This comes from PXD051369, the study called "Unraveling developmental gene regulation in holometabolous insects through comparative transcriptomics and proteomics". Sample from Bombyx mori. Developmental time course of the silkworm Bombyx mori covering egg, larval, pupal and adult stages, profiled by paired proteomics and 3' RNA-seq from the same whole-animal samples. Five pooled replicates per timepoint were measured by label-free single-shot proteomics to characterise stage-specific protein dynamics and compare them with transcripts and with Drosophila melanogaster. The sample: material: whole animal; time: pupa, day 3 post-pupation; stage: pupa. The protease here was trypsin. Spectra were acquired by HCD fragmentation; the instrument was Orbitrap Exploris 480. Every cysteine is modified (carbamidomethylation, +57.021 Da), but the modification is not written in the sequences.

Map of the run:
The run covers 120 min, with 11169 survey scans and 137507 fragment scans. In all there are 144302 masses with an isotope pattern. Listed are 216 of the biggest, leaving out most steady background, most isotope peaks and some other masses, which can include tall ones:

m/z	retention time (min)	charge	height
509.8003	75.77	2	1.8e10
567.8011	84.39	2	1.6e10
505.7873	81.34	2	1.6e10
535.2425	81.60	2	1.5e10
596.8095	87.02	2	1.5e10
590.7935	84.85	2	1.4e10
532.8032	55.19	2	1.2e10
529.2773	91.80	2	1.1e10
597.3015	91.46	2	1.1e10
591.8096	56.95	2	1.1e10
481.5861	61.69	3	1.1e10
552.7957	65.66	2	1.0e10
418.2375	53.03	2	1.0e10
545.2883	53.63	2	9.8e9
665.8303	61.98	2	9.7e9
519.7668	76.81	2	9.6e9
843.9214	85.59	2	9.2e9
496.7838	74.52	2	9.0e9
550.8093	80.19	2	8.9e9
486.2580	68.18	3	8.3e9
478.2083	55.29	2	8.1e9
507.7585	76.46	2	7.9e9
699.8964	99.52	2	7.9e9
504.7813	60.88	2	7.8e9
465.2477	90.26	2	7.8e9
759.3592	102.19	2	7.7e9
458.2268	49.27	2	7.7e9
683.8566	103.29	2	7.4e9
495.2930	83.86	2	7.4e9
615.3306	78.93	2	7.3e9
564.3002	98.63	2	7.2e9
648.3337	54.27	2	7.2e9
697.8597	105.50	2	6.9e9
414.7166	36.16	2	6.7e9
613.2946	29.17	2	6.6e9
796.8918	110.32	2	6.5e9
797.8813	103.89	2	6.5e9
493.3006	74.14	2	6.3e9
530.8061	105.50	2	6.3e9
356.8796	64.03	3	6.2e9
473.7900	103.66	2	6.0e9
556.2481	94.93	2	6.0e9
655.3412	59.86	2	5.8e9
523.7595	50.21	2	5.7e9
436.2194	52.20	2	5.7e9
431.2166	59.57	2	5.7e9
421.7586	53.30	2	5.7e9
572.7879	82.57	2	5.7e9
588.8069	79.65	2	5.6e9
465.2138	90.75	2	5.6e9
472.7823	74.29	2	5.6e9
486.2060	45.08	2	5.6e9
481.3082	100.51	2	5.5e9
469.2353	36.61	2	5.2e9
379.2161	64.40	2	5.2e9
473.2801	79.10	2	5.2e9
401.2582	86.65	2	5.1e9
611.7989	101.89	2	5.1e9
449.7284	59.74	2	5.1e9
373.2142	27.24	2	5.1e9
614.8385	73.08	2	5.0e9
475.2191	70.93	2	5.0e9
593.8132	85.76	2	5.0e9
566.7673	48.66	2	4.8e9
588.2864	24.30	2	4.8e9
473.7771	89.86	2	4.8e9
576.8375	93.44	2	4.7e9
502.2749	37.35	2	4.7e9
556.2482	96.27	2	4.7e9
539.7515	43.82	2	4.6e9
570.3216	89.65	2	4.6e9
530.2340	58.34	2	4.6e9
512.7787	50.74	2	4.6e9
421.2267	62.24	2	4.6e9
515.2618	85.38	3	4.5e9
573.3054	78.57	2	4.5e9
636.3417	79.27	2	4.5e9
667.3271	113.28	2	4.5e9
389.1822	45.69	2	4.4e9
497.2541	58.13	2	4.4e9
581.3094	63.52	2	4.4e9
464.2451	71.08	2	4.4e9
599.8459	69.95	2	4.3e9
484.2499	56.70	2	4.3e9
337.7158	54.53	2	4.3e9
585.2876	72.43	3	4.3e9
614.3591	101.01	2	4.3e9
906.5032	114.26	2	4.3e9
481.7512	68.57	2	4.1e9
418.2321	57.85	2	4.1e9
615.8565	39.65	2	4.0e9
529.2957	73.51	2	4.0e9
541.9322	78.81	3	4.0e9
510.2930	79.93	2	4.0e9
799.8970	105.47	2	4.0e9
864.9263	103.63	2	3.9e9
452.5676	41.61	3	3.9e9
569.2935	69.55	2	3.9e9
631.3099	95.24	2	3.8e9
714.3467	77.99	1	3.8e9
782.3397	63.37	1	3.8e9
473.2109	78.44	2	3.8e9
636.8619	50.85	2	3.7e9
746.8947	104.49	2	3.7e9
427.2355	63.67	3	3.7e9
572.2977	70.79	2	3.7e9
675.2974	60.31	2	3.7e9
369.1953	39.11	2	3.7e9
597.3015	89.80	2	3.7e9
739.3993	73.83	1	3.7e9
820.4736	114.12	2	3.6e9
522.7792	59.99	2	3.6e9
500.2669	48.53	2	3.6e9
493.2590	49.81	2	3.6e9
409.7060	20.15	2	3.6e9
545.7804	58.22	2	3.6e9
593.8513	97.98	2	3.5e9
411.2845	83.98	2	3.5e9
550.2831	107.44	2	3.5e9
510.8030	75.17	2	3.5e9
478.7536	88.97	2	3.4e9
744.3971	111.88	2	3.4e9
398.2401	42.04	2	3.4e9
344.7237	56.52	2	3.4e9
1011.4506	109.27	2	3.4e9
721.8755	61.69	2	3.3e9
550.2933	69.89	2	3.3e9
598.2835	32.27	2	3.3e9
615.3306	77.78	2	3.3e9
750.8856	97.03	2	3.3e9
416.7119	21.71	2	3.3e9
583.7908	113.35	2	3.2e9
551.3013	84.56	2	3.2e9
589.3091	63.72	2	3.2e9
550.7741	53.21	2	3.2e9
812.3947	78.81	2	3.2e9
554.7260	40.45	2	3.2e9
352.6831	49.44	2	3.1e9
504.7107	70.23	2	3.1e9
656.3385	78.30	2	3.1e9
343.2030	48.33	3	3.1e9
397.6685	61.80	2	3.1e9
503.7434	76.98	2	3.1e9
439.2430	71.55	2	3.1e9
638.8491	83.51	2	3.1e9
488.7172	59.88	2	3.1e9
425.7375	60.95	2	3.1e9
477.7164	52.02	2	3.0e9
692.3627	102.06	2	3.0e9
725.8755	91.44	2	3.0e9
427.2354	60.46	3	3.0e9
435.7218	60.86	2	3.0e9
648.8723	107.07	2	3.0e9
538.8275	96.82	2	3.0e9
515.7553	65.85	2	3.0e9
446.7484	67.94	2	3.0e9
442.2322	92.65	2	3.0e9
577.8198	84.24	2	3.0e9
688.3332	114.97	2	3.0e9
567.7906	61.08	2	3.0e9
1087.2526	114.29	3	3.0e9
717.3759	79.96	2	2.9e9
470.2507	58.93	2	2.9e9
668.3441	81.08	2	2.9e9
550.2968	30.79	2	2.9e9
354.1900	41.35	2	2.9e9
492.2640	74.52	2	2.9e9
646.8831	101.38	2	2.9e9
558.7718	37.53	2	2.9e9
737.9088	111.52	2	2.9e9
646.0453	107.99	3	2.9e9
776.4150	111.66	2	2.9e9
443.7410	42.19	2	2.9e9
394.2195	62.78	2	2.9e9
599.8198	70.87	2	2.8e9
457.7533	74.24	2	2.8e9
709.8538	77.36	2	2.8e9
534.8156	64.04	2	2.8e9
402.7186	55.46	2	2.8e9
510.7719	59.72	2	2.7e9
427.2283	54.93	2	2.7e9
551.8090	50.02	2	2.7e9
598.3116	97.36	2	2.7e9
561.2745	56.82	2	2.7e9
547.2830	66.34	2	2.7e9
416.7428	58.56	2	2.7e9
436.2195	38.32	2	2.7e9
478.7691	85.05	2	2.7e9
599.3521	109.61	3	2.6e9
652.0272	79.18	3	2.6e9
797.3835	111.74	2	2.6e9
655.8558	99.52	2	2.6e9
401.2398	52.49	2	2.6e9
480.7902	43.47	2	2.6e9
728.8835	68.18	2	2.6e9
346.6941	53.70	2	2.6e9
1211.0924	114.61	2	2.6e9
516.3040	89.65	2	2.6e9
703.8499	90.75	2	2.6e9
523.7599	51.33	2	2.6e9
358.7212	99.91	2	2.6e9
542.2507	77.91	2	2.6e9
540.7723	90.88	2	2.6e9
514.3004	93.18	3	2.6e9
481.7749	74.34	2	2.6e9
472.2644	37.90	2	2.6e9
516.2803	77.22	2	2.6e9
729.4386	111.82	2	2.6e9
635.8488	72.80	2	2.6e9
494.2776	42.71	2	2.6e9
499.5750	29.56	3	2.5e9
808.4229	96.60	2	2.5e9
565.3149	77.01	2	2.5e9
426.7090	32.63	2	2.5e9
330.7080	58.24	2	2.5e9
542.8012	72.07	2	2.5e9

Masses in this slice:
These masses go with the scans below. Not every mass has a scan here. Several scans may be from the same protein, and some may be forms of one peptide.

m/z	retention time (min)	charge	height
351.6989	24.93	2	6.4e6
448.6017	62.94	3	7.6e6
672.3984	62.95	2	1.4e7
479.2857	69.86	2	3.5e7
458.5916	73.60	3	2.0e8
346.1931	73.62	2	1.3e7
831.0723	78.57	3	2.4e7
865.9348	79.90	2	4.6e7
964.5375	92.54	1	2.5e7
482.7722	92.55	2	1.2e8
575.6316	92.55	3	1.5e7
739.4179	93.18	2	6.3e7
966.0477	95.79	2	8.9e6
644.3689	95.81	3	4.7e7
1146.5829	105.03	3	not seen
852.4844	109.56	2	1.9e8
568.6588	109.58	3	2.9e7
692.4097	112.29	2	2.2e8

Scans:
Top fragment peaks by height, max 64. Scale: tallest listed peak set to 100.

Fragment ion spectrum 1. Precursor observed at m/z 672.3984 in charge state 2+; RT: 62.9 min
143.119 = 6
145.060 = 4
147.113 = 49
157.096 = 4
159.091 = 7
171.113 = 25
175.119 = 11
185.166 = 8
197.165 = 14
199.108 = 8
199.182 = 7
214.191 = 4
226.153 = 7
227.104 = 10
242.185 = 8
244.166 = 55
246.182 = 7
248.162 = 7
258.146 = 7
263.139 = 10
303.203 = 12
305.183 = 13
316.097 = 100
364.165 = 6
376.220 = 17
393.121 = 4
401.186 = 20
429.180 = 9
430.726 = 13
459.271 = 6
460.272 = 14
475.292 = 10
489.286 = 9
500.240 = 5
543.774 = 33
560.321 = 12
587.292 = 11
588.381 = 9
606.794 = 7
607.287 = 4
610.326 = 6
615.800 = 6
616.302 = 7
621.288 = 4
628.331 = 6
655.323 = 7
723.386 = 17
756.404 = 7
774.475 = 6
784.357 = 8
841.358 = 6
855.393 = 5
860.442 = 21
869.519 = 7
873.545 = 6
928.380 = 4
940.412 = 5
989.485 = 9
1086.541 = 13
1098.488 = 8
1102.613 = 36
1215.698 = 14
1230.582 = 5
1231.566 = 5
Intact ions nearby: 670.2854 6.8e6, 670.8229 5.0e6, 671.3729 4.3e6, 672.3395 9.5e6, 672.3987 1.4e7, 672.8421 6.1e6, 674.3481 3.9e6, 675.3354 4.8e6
First choice: KIGGDVSVLVAGTK
Estimated probability: 0.99
Other possibilities: n/a
Source protein: Electron transfer flavoprotein subunit alpha (A0A8R2LUX5)
Ion assignments:
y1	147.113
a2	214.191
b2	242.185
y2	248.162
y3	305.183
y4	376.220
y5	475.292
y8	774.475
b9	869.519
y9	873.545
y12	1102.613
y13	1215.698

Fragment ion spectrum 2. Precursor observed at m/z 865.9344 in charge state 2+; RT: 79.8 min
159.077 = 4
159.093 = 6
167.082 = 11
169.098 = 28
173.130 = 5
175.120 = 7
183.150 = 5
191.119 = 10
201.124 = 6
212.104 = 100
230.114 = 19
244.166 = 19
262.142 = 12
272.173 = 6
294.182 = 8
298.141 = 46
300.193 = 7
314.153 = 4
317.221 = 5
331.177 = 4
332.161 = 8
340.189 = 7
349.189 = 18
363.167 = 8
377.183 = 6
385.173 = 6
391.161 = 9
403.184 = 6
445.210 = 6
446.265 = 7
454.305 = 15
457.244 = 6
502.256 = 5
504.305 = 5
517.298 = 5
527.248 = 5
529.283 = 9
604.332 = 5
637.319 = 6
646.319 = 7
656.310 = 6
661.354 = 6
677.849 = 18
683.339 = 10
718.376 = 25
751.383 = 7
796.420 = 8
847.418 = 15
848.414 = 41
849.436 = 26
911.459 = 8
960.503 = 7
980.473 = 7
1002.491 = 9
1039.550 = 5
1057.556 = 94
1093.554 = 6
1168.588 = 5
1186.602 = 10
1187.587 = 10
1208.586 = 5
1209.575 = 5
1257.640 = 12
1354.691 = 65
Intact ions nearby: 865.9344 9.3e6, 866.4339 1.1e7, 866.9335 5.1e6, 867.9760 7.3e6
First choice: GTAFPAEPLEGGSAAIDK
Estimated probability: 0.99
Other possibilities: n/a
Source protein: Electron transfer flavoprotein subunit alpha (A0A8R2LUX5)
Ion assignments:
b2	159.077
int. PA	169.098
b3-18	212.104
b3	230.114
y2	262.142
int. PAE	298.141
int. EPL	340.189
a4	349.189
b4	377.183
int. FPAE	445.210
y4	446.265
y5	517.298
y11^2	529.283
y6	604.332
int. PAEPLE	637.319
b7-18	656.310
y7	661.354
y14^2	677.849
y8	718.376
y15^2	751.383
y9	847.418
y10	960.503
y11-18	1039.550
y11	1057.556
y12-18	1168.588
y12	1186.602
y13	1257.640
y14	1354.691

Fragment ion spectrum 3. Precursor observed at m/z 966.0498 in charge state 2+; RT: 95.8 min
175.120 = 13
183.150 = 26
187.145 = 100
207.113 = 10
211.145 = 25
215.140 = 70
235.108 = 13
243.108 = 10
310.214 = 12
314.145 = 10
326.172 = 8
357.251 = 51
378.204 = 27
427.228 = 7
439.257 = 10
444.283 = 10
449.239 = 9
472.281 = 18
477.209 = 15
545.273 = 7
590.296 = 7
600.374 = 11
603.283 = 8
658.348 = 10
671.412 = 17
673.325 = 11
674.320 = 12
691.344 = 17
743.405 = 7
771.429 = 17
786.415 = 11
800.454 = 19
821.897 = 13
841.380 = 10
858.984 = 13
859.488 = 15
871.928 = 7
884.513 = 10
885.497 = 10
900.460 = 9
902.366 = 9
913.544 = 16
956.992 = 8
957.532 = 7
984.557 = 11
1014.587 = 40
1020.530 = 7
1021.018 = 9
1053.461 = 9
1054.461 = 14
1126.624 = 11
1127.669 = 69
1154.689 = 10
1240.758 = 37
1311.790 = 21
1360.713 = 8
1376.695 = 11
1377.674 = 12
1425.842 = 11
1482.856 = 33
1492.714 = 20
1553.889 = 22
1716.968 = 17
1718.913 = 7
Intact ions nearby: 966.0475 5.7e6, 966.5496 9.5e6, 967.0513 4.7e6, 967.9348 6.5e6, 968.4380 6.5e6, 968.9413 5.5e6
First choice: TIYAGNAILTLEAKDPIK
Estimated probability: 0.99
Other possibilities: n/a
Source protein: Electron transfer flavoprotein subunit alpha (A0A8R2LUX5)
Ion assignments:
int. PI-28	183.150
a2	187.145
int. YA-28	207.113
int. PI	211.145
b2	215.140
int. YA	235.108
int. AGN	243.108
int. AGNA	314.145
int. DPI	326.172
y3	357.251
b3	378.204
b4	449.239
y4	472.281
y5	600.374
b6-17	603.283
y6	671.412
b7-18	673.325
b7-17	674.320
b7	691.344
b8-18	786.415
y7	800.454
y16^2	858.984
y16^2 13C	859.488
y8	913.544
parent-17^2	957.532
y9	1014.587
y10	1127.669
y11	1240.758
y12	1311.790
y13	1425.842
y14	1482.856
y15	1553.889
y16	1716.968

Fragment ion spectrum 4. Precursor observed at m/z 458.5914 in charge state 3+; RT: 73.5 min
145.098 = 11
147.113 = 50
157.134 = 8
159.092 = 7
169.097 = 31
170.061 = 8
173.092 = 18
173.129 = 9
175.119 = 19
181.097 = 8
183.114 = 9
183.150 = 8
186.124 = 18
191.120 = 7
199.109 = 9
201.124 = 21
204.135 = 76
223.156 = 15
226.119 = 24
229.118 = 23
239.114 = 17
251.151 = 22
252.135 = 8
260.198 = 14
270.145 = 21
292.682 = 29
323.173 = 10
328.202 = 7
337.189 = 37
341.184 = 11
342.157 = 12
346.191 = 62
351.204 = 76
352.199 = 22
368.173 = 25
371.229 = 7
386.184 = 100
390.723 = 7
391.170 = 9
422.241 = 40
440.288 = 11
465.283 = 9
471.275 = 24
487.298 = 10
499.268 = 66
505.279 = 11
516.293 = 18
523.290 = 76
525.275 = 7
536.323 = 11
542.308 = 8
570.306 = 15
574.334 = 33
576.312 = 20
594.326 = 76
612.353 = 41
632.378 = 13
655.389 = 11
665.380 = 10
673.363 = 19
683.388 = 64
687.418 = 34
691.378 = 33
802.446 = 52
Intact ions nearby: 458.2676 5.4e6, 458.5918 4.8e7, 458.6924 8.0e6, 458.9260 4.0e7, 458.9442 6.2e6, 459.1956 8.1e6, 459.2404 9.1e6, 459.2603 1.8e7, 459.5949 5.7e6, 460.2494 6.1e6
First choice: FTHILAPATAFGK
Estimated probability: 0.99
Other possibilities: n/a
Source protein: Electron transfer flavoprotein subunit alpha (A0A8R2LUX5)
Ion assignments:
int. AT-28	145.098
y1	147.113
int. AP	169.097
int. AT	173.092
y2-18	186.124
y2	204.135
int. HI-28	223.156
int. TH	239.114
int. HI	251.151
int. PAT-18	252.135
int. PAT	270.145
y7-18^2	337.189
int. APAT	341.184
y7^2	346.191
y3	351.204
int. THI	352.199
b3-18	368.173
b3	386.184
b7^2	390.723
y4	422.241
int. THIL	465.283
a4	471.275
b4	499.268
y5-18	505.279
y5	523.290
y6-18	576.312
y6	594.326
b5	612.353
b6-18	665.380
y7-18	673.363
b6	683.388
y7	691.378

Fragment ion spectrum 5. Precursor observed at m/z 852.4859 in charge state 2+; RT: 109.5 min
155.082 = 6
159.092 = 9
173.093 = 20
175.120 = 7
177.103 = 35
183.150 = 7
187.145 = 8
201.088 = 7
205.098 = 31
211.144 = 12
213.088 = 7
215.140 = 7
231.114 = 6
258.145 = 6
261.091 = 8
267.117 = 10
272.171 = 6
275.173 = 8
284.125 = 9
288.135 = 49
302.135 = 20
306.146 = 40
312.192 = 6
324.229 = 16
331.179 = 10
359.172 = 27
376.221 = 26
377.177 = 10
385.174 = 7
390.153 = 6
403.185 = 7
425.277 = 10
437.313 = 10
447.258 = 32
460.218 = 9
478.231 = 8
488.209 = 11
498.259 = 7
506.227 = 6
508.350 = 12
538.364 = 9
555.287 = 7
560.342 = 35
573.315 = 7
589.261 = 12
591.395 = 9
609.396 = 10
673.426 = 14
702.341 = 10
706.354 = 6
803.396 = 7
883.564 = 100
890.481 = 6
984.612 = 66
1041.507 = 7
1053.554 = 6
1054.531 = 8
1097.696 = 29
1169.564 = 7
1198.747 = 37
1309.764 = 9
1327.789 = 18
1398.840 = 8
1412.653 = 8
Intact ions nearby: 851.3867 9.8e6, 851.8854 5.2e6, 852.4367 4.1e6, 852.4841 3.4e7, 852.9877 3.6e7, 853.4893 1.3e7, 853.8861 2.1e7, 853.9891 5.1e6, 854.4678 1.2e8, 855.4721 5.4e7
First choice: GFTAETLTPLILATQK
Estimated probability: 0.99
Other possibilities: n/a
Source protein: Electron transfer flavoprotein subunit alpha (A0A8R2LUX5)
Ion assignments:
int. TA-18	155.082
int. TA	173.093
a2	177.103
int. PL-28	183.150
int. TL-28	187.145
int. AE	201.088
b2	205.098
int. PL	211.144
int. TL	215.140
y2-17	258.145
y2	275.173
int. TAE-18	284.125
b3-18	288.135
int. TAE	302.135
b3	306.146
int. LTP	312.192
int. PLI	324.229
b4-18	359.172
y3	376.221
int. TAET	403.185
int. LTPL	425.277
int. PLIL	437.313
y4	447.258
a5	478.231
b5	506.227
int. PLILA	508.350
y5	560.342
b6-18	589.261
int. PLILAT	609.396
y6	673.426
b8-18	803.396
y8	883.564
y9	984.612
y10	1097.696
y11	1198.747
y12	1327.789

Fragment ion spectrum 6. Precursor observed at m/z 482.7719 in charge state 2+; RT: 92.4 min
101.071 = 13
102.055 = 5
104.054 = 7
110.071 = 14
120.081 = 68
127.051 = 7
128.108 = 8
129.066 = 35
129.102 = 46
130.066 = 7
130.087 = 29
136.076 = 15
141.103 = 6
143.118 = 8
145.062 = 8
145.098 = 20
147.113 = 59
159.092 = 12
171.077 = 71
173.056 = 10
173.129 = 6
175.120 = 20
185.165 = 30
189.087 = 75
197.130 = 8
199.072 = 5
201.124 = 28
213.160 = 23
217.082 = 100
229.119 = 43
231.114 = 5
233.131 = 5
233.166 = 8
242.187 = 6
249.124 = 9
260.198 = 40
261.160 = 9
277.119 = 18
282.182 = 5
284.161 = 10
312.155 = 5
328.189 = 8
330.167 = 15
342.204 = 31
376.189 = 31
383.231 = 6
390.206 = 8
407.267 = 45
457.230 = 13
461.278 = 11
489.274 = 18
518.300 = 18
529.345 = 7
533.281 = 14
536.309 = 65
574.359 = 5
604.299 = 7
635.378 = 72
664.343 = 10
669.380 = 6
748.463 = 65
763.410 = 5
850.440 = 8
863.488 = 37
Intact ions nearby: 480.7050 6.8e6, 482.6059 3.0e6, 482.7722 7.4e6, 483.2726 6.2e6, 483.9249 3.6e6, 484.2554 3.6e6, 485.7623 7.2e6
First choice: TDLVEFLK
Estimated probability: 0.99
Other possibilities: n/a
Source protein: Electron transfer flavoprotein subunit alpha (A0A8R2LUX5)
Ion assignments:
Imm-E	102.055
Imm-F	120.081
y1-18	129.102
y1-17	130.087
y1	147.113
int. LV-28	185.165
a2	189.087
b2-18	199.072
int. DL-28	201.124
int. LV	213.160
b2	217.082
int. DL	229.119
int. FL-28	233.166
y2-18	242.187
int. EF-28	249.124
y2	260.198
int. FL	261.160
int. EF	277.119
b3-18	312.155
int. DLV	328.189
b3	330.167
int. LVE	342.204
int. VEF	376.189
int. EFL	390.206
y3	407.267
int. DLVE	457.230
int. LVEF	489.274
y4-18	518.300
y4	536.309
y5	635.378
y6	748.463
y7	863.488

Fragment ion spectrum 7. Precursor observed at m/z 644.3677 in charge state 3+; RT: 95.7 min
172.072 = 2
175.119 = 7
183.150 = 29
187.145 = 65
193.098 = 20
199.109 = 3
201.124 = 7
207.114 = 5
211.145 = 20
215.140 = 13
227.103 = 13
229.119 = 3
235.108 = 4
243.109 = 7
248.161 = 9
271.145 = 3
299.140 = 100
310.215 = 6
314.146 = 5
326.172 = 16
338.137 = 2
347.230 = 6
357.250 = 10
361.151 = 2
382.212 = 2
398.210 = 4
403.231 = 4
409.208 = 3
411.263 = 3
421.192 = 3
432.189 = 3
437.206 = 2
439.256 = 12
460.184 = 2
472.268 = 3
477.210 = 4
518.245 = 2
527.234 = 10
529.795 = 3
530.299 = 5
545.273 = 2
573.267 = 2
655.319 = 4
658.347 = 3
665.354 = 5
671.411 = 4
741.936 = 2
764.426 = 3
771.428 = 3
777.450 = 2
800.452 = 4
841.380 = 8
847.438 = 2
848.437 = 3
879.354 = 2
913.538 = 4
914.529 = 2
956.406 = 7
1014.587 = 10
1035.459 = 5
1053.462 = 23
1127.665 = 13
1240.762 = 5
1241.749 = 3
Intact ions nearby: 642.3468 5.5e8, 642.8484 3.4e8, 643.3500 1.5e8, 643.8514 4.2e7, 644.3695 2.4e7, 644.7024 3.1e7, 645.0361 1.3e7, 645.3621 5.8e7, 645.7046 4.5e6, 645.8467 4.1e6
Same neutral mass as scan 3, at another charge and at about the same time. Recurring here: that scan's b2, y3, y6, y7, y8, y9, y10 and y11.
First choice: TIYAGNAILTLEAKDPIK
Estimated probability: 0.99
Other possibilities: n/a
Source protein: Electron transfer flavoprotein subunit alpha (A0A8R2LUX5)
Ion assignments:
a2	187.145
b2	215.140
int. AGN	243.109
int. AGNA	314.146
int. DPI	326.172
y3	357.250
y6	671.411
y14^2	741.936
y15^2	777.450
y7	800.452
y8	913.538
y9	1014.587
y10	1127.665
y11	1240.762

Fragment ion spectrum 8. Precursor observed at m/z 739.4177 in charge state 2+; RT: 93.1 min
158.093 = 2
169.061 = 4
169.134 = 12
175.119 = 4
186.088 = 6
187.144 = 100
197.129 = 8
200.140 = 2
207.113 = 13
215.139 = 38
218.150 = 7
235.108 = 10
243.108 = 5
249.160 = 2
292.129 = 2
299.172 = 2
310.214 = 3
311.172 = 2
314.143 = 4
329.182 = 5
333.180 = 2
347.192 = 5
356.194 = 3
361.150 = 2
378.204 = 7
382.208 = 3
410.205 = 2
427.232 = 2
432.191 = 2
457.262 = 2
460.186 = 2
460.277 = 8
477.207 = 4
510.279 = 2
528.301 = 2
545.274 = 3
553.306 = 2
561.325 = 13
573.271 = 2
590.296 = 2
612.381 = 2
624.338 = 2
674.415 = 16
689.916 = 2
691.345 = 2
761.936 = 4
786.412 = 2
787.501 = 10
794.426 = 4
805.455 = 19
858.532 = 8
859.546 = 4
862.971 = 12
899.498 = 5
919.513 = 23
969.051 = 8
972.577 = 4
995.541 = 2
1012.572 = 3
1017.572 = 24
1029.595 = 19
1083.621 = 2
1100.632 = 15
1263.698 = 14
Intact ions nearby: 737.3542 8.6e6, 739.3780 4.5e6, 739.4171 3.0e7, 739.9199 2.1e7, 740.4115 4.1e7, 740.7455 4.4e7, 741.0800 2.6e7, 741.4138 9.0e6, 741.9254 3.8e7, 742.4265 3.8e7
Relative to scan 7, the neutral mass is about 453.26 Da lighter. Recurring here: that scan's b2. Shifted by that mass: scan 7's y6 to 218.150 (y2 here), y7 to 347.192 (y3 here), y8 to 460.277 (y4 here), y9 to 561.325 (y5 here), y10 to 674.415 (y6 here).
First choice: TIYAGNAILTLEAK
Estimated probability: 0.99
Other possibilities: n/a
Source protein: Electron transfer flavoprotein subunit alpha (A0A8R2LUX5)
Ion assignments:
int. NA-28	158.093
int. NA	186.088
a2	187.144
b2-18	197.129
y2-18	200.140
int. YA-28	207.113
b2	215.139
y2	218.150
int. YA	235.108
int. AGN	243.108
int. YAG	292.129
int. NAI	299.172
y3-18	329.182
y3	347.192
int. GNAI	356.194
b3	378.204
y4	460.277
y5	561.325
y6	674.415
b7	691.345
b8-18	786.412
y7	787.501
y8	858.532
b9-18	899.498
y9	972.577
y10-17	1012.572
y10	1029.595
y11	1100.632
y12	1263.698

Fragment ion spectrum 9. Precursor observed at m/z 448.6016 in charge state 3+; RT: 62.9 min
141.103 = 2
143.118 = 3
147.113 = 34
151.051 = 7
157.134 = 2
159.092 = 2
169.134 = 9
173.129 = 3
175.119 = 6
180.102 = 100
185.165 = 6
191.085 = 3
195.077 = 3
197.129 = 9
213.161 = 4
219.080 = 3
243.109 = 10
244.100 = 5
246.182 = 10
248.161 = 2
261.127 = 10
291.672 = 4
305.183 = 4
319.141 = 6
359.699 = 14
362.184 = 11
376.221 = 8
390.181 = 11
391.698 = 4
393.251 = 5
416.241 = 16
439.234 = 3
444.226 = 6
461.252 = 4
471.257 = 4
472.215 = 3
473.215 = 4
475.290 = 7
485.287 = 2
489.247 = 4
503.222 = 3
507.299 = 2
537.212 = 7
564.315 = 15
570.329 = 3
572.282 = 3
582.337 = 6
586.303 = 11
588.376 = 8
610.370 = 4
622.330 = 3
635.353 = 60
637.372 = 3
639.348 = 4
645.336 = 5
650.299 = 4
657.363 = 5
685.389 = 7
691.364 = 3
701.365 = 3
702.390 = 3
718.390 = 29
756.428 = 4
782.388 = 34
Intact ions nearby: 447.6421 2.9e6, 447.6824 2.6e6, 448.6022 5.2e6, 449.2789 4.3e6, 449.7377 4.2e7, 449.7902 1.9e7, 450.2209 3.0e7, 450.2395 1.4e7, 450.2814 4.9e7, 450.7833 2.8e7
The same neutral mass as scan 1, at another charge and at about the same time. Recurring here: scan 1's y1, y2, y3, y4 and y5.
First choice: KIGGDVSVLVAGTK
Estimated probability: 0.99
Other possibilities: n/a
Source protein: Electron transfer flavoprotein subunit alpha (A0A8R2LUX5)
Ion assignments:
b3-18^2	141.103
y1	147.113
y4-17^2	180.102
y2	248.161
y3	305.183
y4	376.221
b5	471.257
y5	475.290
b6	570.329
y6	588.376
b7-18	639.348
b7	657.363
b8	756.428

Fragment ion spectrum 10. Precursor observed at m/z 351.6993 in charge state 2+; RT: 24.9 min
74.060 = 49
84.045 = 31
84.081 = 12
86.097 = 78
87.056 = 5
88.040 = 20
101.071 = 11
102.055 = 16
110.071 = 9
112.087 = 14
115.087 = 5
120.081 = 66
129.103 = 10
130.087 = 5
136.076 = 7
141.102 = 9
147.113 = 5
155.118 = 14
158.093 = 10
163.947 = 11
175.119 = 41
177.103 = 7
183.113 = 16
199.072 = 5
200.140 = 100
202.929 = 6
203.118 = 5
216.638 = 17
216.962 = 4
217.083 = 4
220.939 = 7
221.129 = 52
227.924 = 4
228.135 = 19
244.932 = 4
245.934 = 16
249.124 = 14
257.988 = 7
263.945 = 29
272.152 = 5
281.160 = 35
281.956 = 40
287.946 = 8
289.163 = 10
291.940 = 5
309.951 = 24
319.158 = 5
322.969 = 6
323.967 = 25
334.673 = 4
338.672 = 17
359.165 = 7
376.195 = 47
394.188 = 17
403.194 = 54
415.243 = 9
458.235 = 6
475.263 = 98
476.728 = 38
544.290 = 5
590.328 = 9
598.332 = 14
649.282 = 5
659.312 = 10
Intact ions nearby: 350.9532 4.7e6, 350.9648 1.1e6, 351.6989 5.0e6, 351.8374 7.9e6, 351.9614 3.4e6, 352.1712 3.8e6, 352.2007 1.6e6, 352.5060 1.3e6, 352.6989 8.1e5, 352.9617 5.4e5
First choice: NIVSGGR
Estimated probability: 0.60
Other possibilities: n/a
Source protein: Electron transfer flavoprotein subunit alpha (A0A8R2LUX5), if the peptide is right
Ion assignments:
Imm-L/I	86.097
a1	87.056
Imm-R-17	112.087
y1-17	158.093
y1	175.119
a2	200.140
b2	228.135
y3	289.163
y4-17	359.165
y4	376.195
y5-17	458.235
y5	475.263

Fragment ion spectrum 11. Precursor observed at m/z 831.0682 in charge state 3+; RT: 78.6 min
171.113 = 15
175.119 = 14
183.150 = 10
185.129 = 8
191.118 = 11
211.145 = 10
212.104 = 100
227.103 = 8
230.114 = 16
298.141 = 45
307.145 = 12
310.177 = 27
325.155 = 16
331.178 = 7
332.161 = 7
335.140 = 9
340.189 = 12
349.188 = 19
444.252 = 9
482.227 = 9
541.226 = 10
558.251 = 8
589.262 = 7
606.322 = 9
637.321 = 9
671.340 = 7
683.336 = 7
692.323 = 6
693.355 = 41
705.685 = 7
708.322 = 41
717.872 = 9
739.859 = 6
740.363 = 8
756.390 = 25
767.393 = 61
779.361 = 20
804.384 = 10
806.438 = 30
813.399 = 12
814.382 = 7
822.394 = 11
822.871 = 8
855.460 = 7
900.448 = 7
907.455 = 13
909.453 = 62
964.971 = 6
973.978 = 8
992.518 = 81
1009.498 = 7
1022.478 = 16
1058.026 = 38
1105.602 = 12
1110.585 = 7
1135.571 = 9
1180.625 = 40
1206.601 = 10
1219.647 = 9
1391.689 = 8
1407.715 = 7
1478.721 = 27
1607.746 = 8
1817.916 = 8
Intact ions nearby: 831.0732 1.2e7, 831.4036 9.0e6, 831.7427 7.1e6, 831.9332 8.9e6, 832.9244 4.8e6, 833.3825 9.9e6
Compared with scan 2, this peptide measures about 760.33 Da heavier. Recurring here: that scan's b3. Shifted by that mass: scan 2's y2 to 1022.478 (y9 here), y4 to 1206.601 (y11 here), y8 to 1478.721 (y15 here), y9 to 1607.746 (y16 here), y11 to 1817.916 (y18 here).
First choice: GTAFPAEPLEGGSAAIDKAPEGDYK
Estimated probability: 0.90
Other possibilities: n/a
Source protein: Electron transfer flavoprotein subunit alpha (A0A8R2LUX5)
Ion assignments:
int. PL-28	183.150
int. PL	211.145
b3-18	212.104
int. EP	227.103
b3	230.114
int. PAE	298.141
y2	310.177
int. EPL	340.189
y4	482.227
int. PAEPLE	637.321
y6	708.322
y15^2	739.859
y15^2 13C	740.363
y7	779.361
y16^2	804.384
y18-18^2	900.448
y8	907.455
y18^2	909.453
y19-18^2	964.971
y19^2	973.978
y20^2	1009.498
y9	1022.478
y21^2	1058.026
y10	1135.571
y11	1206.601
y15	1478.721
y16	1607.746
y18	1817.916
Probable co-eluting peptide: IASGDNIWISGTSVSR (2+, m/z 831.93): y1 175.119, b2 185.129, b6 558.251, y6 606.322, b7 671.340, y7 693.355, y8 806.438, y9 992.518, y10 1105.602, y11 1219.647, y13 1391.689

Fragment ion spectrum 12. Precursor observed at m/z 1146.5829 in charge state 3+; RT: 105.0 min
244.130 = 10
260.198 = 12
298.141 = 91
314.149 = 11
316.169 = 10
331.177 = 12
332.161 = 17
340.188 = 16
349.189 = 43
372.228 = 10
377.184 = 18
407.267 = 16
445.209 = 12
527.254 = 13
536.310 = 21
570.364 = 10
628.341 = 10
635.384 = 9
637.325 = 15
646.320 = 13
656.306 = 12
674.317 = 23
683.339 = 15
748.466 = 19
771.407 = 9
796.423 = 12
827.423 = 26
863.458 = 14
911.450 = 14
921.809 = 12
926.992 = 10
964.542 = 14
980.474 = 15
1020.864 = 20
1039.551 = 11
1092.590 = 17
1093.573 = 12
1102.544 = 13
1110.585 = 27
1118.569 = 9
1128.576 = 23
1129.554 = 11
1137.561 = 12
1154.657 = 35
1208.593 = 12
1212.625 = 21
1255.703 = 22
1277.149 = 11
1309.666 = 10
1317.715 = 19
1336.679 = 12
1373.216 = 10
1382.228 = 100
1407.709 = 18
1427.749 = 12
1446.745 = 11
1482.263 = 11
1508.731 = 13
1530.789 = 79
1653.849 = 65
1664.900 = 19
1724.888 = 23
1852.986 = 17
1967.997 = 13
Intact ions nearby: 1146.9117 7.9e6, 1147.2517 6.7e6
First choice: GTAFPAEPLEGGSAAIDKAPEGDYKTDLVEFLK selected as M+1
Estimated probability: 0.99
Other possibilities: n/a
Source protein: Electron transfer flavoprotein subunit alpha (A0A8R2LUX5)
Ion assignments:
int. DK	244.130
y2	260.198
int. PAE	298.141
int. AFP	316.169
int. EPL	340.188
a4	349.189
b4	377.184
y3	407.267
int. FPAE	445.209
y4	536.310
y5	635.384
int. PAEPLE	637.325
a7	646.320
b7-18	656.306
b7	674.317
y6	748.466
y14^2	827.423
y16^2	926.992
y8	964.542
y23^2	1212.625
y10	1255.703
y24^2	1277.149
y26-18^2	1373.216
y26^2	1382.228
y12	1427.749
y27^2	1446.745
y28^2	1482.263
y29^2	1530.789
y14	1653.849
y15	1724.888
y16	1852.986
y17	1967.997

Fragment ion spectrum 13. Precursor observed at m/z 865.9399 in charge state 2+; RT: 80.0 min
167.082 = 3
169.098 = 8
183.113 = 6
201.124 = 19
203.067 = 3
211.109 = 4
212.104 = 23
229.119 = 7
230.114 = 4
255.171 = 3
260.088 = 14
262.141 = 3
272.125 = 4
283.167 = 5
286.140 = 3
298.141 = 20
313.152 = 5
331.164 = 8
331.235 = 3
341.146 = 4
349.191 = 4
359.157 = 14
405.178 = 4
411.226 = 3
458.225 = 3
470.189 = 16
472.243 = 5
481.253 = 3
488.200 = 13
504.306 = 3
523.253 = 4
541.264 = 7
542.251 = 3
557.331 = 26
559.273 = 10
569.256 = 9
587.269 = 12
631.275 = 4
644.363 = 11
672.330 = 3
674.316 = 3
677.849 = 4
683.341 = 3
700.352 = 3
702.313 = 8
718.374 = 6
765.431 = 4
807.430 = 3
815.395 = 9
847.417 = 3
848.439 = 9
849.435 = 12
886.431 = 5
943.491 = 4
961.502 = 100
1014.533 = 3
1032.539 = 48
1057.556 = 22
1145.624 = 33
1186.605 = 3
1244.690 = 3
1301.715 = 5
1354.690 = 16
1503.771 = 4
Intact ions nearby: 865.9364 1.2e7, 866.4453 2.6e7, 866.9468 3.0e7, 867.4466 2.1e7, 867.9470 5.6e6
The same precursor as scan 2 and at about the same time. Shared peaks include scan 2's b3, y2, y8, y9, y11, y12, y14 and y14^2.
First choice: GTAFPAEPLEGGSAAIDK
Estimated probability: 0.90
Other possibilities: n/a
Source protein: Electron transfer flavoprotein subunit alpha (A0A8R2LUX5)
Ion assignments:
b3-18	212.104
b3	230.114
y2	262.141
y10-17^2	472.243
b7	674.316
y14^2	677.849
y8	718.374
y9	847.417
y11	1057.556
y12	1186.605
y14	1354.690

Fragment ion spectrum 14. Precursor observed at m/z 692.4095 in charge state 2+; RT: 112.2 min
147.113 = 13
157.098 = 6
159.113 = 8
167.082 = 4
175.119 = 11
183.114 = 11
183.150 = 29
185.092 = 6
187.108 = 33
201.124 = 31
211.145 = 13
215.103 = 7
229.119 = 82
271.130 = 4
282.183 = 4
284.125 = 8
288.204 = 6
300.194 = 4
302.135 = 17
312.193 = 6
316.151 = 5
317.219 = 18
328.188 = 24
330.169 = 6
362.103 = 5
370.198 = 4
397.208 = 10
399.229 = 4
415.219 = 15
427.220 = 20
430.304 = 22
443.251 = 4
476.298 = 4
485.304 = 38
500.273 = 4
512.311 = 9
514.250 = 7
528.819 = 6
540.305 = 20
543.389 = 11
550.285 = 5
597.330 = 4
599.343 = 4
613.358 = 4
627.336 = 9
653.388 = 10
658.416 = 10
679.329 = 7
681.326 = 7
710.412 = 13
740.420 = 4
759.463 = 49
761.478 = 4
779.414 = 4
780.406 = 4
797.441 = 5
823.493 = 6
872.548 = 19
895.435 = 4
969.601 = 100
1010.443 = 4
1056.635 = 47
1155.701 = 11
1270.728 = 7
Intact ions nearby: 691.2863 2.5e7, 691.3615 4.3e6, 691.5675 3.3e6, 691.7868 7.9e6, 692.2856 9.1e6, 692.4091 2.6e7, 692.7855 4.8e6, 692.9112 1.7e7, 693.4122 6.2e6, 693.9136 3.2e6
First choice: LDVSPITDIIGIK
Estimated probability: 0.99
Other possibilities: n/a
Source protein: Electron transfer flavoprotein subunit alpha (A0A8R2LUX5)
Ion assignments:
y1	147.113
int. SP-28	157.098
int. VS-28	159.113
int. SP-18	167.082
int. PI-28	183.150
int. SP	185.092
int. VS	187.108
a2	201.124
int. PI	211.145
int. DV	215.103
b2	229.119
int. DVS-18	284.125
a3	300.194
int. DVS	302.135
int. PIT	312.193
y3	317.219
b3	328.188
int. ITD	330.169
b4-18	397.208
b4	415.219
int. PITD	427.220
y4	430.304
int. ITDI	443.251
y9-18^2	476.298
y9^2	485.304
y10^2	528.819
int. PITDI	540.305
y5	543.389
int. PITDII	653.388
y6	658.416
y7	759.463
y8	872.548
y9	969.601
y10	1056.635
y11	1155.701
y12	1270.728

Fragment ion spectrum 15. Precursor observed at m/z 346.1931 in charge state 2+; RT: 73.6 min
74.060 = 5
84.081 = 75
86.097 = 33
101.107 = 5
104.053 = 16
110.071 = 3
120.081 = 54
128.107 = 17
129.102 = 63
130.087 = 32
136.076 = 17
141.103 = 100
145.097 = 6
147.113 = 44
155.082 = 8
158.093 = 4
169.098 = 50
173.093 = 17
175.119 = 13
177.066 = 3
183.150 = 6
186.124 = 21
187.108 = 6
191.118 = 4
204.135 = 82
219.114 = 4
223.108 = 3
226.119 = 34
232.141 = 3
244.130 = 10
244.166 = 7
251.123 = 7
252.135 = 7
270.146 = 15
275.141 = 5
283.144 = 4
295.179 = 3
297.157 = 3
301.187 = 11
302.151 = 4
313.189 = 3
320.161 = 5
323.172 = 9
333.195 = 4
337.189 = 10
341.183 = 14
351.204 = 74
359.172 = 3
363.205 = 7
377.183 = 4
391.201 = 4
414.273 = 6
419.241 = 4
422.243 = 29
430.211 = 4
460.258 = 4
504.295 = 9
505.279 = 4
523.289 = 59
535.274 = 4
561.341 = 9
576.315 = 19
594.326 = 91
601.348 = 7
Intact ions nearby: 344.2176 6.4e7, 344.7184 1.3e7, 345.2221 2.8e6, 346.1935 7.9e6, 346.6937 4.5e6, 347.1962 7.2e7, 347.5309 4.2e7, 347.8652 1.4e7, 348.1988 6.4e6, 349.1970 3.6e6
Against scan 4, the neutral mass is about 682.38 Da lighter. The two peak together, so the shorter may have broken off the longer in the ion source. Recurring here: that scan's y1, y2, y3, y4, y5 and y6.
First choice: PATAFGK
Estimated probability: 0.99
Other possibilities: n/a
Source protein: Electron transfer flavoprotein subunit alpha (A0A8R2LUX5)
Ion assignments:
Imm-T	74.060
Imm-K-17	84.081
Imm-K	101.107
Imm-F	120.081
y1-18	129.102
y1-17	130.087
a2	141.103
int. AT-28	145.097
y1	147.113
int. AT-18	155.082
b2	169.098
int. AT	173.093
y2-18	186.124
y2-17	187.108
int. AF-28	191.118
y2	204.135
int. AF	219.114
int. ATA-18	226.119
int. ATA	244.130
b3-18	252.135
b3	270.146
int. TAF-18	302.151
a4	313.189
int. TAF	320.161
b4-18	323.172
y3-18	333.195
parent-18^2	337.189
b4	341.183
y3	351.204
int. TAFG	377.183
int. ATAF	391.201
y4	422.243
y5-18	505.279
y5	523.289
y6-18	576.315
y6	594.326

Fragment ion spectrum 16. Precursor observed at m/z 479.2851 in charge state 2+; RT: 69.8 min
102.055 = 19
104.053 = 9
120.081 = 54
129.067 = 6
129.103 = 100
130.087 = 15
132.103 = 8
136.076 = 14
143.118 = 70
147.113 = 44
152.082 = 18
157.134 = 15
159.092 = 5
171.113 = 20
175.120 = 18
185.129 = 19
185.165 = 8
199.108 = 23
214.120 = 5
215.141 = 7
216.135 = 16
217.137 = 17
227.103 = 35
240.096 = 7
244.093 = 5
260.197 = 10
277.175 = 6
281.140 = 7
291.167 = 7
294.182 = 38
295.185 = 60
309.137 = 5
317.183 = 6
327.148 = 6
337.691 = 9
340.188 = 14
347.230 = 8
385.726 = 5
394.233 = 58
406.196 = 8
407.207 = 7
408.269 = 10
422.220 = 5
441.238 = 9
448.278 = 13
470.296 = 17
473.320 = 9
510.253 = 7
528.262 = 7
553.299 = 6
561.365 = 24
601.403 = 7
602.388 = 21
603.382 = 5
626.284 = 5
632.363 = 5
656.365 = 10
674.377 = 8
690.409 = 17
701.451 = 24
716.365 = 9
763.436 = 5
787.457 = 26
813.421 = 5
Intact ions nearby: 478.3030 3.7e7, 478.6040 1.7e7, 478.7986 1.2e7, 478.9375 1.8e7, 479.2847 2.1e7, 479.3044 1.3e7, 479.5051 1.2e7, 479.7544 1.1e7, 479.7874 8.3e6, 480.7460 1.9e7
First choice: AVPELTSKL
Estimated probability: 0.98
Other possibilities: n/a
Source protein: Electron transfer flavoprotein subunit alpha (A0A8R2LUX5)
Ion assignments:
Imm-E	102.055
y1	132.103
a2	143.118
b2	171.113
y2	260.197
int. TSK	317.183
int. PEL	340.188
y3	347.230
y7^2	394.233
int. PELT	441.238
y4	448.278
y5	561.365
int. PELTSK	656.365
y6	690.409
y7	787.457

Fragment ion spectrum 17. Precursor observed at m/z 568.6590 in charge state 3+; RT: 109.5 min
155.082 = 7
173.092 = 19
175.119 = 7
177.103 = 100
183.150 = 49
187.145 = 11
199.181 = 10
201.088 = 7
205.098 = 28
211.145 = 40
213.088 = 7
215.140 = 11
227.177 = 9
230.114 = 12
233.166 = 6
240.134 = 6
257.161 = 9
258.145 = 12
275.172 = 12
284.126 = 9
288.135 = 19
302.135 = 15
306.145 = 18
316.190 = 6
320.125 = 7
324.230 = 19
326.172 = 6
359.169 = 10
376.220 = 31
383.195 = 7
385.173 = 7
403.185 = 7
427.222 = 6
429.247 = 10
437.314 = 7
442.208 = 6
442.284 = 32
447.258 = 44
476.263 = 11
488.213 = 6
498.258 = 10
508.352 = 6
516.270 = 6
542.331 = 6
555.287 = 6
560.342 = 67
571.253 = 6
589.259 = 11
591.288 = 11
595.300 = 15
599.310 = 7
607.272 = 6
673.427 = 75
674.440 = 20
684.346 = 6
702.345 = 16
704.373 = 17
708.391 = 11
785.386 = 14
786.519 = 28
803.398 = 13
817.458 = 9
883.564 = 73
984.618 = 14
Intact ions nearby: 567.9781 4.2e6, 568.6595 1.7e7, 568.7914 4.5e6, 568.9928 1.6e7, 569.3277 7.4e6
The same neutral mass as scan 5, in a different charge state and at about the same time. Recurring here: scan 5's b3, y2, y3, y4, y5, y6, y8 and y9.
First choice: GFTAETLTPLILATQK
Estimated probability: 0.99
Other possibilities: n/a
Source protein: Electron transfer flavoprotein subunit alpha (A0A8R2LUX5)
Ion assignments:
int. TA-18	155.082
int. TA	173.092
a2	177.103
int. PL-28	183.150
int. TL-28	187.145
int. LI-28	199.181
int. AE	201.088
b2	205.098
int. PL	211.145
int. TL	215.140
int. LI	227.177
int. TQ	230.114
y2-18	257.161
y2-17	258.145
y2	275.172
int. TAE-18	284.126
b3-18	288.135
int. TAE	302.135
b3	306.145
int. TLT	316.190
int. PLI	324.230
b4-18	359.169
y3	376.220
int. TAET	403.185
y4-18	429.247
int. PLIL	437.314
y8^2	442.284
y4	447.258
b5-18	488.213
int. PLILA	508.352
y5-18	542.331
y5	560.342
b6-18	589.259
b6	607.272
y6	673.427
b7-18	702.345
b8-18	803.398
y8	883.564
y9	984.618

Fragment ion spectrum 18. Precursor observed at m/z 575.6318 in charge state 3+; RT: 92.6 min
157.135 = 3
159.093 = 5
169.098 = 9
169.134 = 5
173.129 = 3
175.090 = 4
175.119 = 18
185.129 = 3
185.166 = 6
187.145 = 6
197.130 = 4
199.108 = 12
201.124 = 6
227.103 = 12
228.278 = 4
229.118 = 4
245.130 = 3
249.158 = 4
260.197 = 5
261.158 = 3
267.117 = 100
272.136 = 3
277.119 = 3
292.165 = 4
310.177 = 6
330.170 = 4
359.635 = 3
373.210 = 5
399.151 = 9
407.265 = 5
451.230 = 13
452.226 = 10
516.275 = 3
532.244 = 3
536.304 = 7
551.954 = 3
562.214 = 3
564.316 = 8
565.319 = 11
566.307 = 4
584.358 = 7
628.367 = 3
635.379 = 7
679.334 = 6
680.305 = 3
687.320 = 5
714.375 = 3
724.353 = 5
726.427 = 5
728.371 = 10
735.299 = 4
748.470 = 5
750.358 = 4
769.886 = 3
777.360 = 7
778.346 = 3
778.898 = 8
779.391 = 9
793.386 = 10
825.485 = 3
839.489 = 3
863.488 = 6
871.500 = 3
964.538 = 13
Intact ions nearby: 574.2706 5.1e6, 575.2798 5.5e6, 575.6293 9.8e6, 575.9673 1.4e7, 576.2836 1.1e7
Compared with scan 6, the neutral mass is about 760.34 Da heavier. The peaks in common include that scan's y2, y3, y4, y5, y6 and y7.
First choice: APEGDYKTDLVEFLK
Estimated probability: 0.99
Other possibilities: n/a
Source protein: Electron transfer flavoprotein subunit alpha (A0A8R2LUX5)
Ion assignments:
b2	169.098
y2	260.197
y3	407.265
y4	536.304
y14^3	551.954
y5	635.379
y12^2	714.375
y6	748.470
y13-18^2	769.886
y13^2	778.898
y7	863.488
y8	964.538

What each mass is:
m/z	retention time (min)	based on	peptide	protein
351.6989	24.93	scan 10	NIVSGGR (uncertain)	Electron transfer flavoprotein subunit alpha (A0A8R2LUX5), if the peptide is right
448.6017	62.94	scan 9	KIGGDVSVLVAGTK	Electron transfer flavoprotein subunit alpha (A0A8R2LUX5)
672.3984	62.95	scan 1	KIGGDVSVLVAGTK	Electron transfer flavoprotein subunit alpha (A0A8R2LUX5)
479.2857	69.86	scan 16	AVPELTSKL	Electron transfer flavoprotein subunit alpha (A0A8R2LUX5)
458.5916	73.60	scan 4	FTHILAPATAFGK	Electron transfer flavoprotein subunit alpha (A0A8R2LUX5)
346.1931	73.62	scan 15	PATAFGK	Electron transfer flavoprotein subunit alpha (A0A8R2LUX5)
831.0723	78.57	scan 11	GTAFPAEPLEGGSAAIDKAPEGDYK	Electron transfer flavoprotein subunit alpha (A0A8R2LUX5)
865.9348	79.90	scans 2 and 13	GTAFPAEPLEGGSAAIDK	Electron transfer flavoprotein subunit alpha (A0A8R2LUX5)
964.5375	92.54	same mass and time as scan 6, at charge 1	TDLVEFLK	Electron transfer flavoprotein subunit alpha (A0A8R2LUX5)
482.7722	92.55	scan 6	TDLVEFLK	Electron transfer flavoprotein subunit alpha (A0A8R2LUX5)
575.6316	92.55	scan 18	APEGDYKTDLVEFLK	Electron transfer flavoprotein subunit alpha (A0A8R2LUX5)
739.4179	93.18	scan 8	TIYAGNAILTLEAK	Electron transfer flavoprotein subunit alpha (A0A8R2LUX5)
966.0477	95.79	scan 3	TIYAGNAILTLEAKDPIK	Electron transfer flavoprotein subunit alpha (A0A8R2LUX5)
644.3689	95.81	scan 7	TIYAGNAILTLEAKDPIK	Electron transfer flavoprotein subunit alpha (A0A8R2LUX5)
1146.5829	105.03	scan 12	GTAFPAEPLEGGSAAIDKAPEGDYKTDLVEFLK selected as M+1	Electron transfer flavoprotein subunit alpha (A0A8R2LUX5)
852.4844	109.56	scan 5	GFTAETLTPLILATQK	Electron transfer flavoprotein subunit alpha (A0A8R2LUX5)
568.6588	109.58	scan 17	GFTAETLTPLILATQK	Electron transfer flavoprotein subunit alpha (A0A8R2LUX5)
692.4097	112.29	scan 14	LDVSPITDIIGIK	Electron transfer flavoprotein subunit alpha (A0A8R2LUX5)

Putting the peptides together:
- Scans 1, 2, 3, 4, 5, 6, 7, 8, 9, 11, 12, 13, 14, 15, 16, 17 and 18: 13 peptides of Electron transfer flavoprotein subunit alpha (A0A8R2LUX5). These scans cover residues 45-58, 85-100, 104-116, 126-138, 146-163, 169-201 and 322-330 of its 330 residues. Scan 10 may belong here too.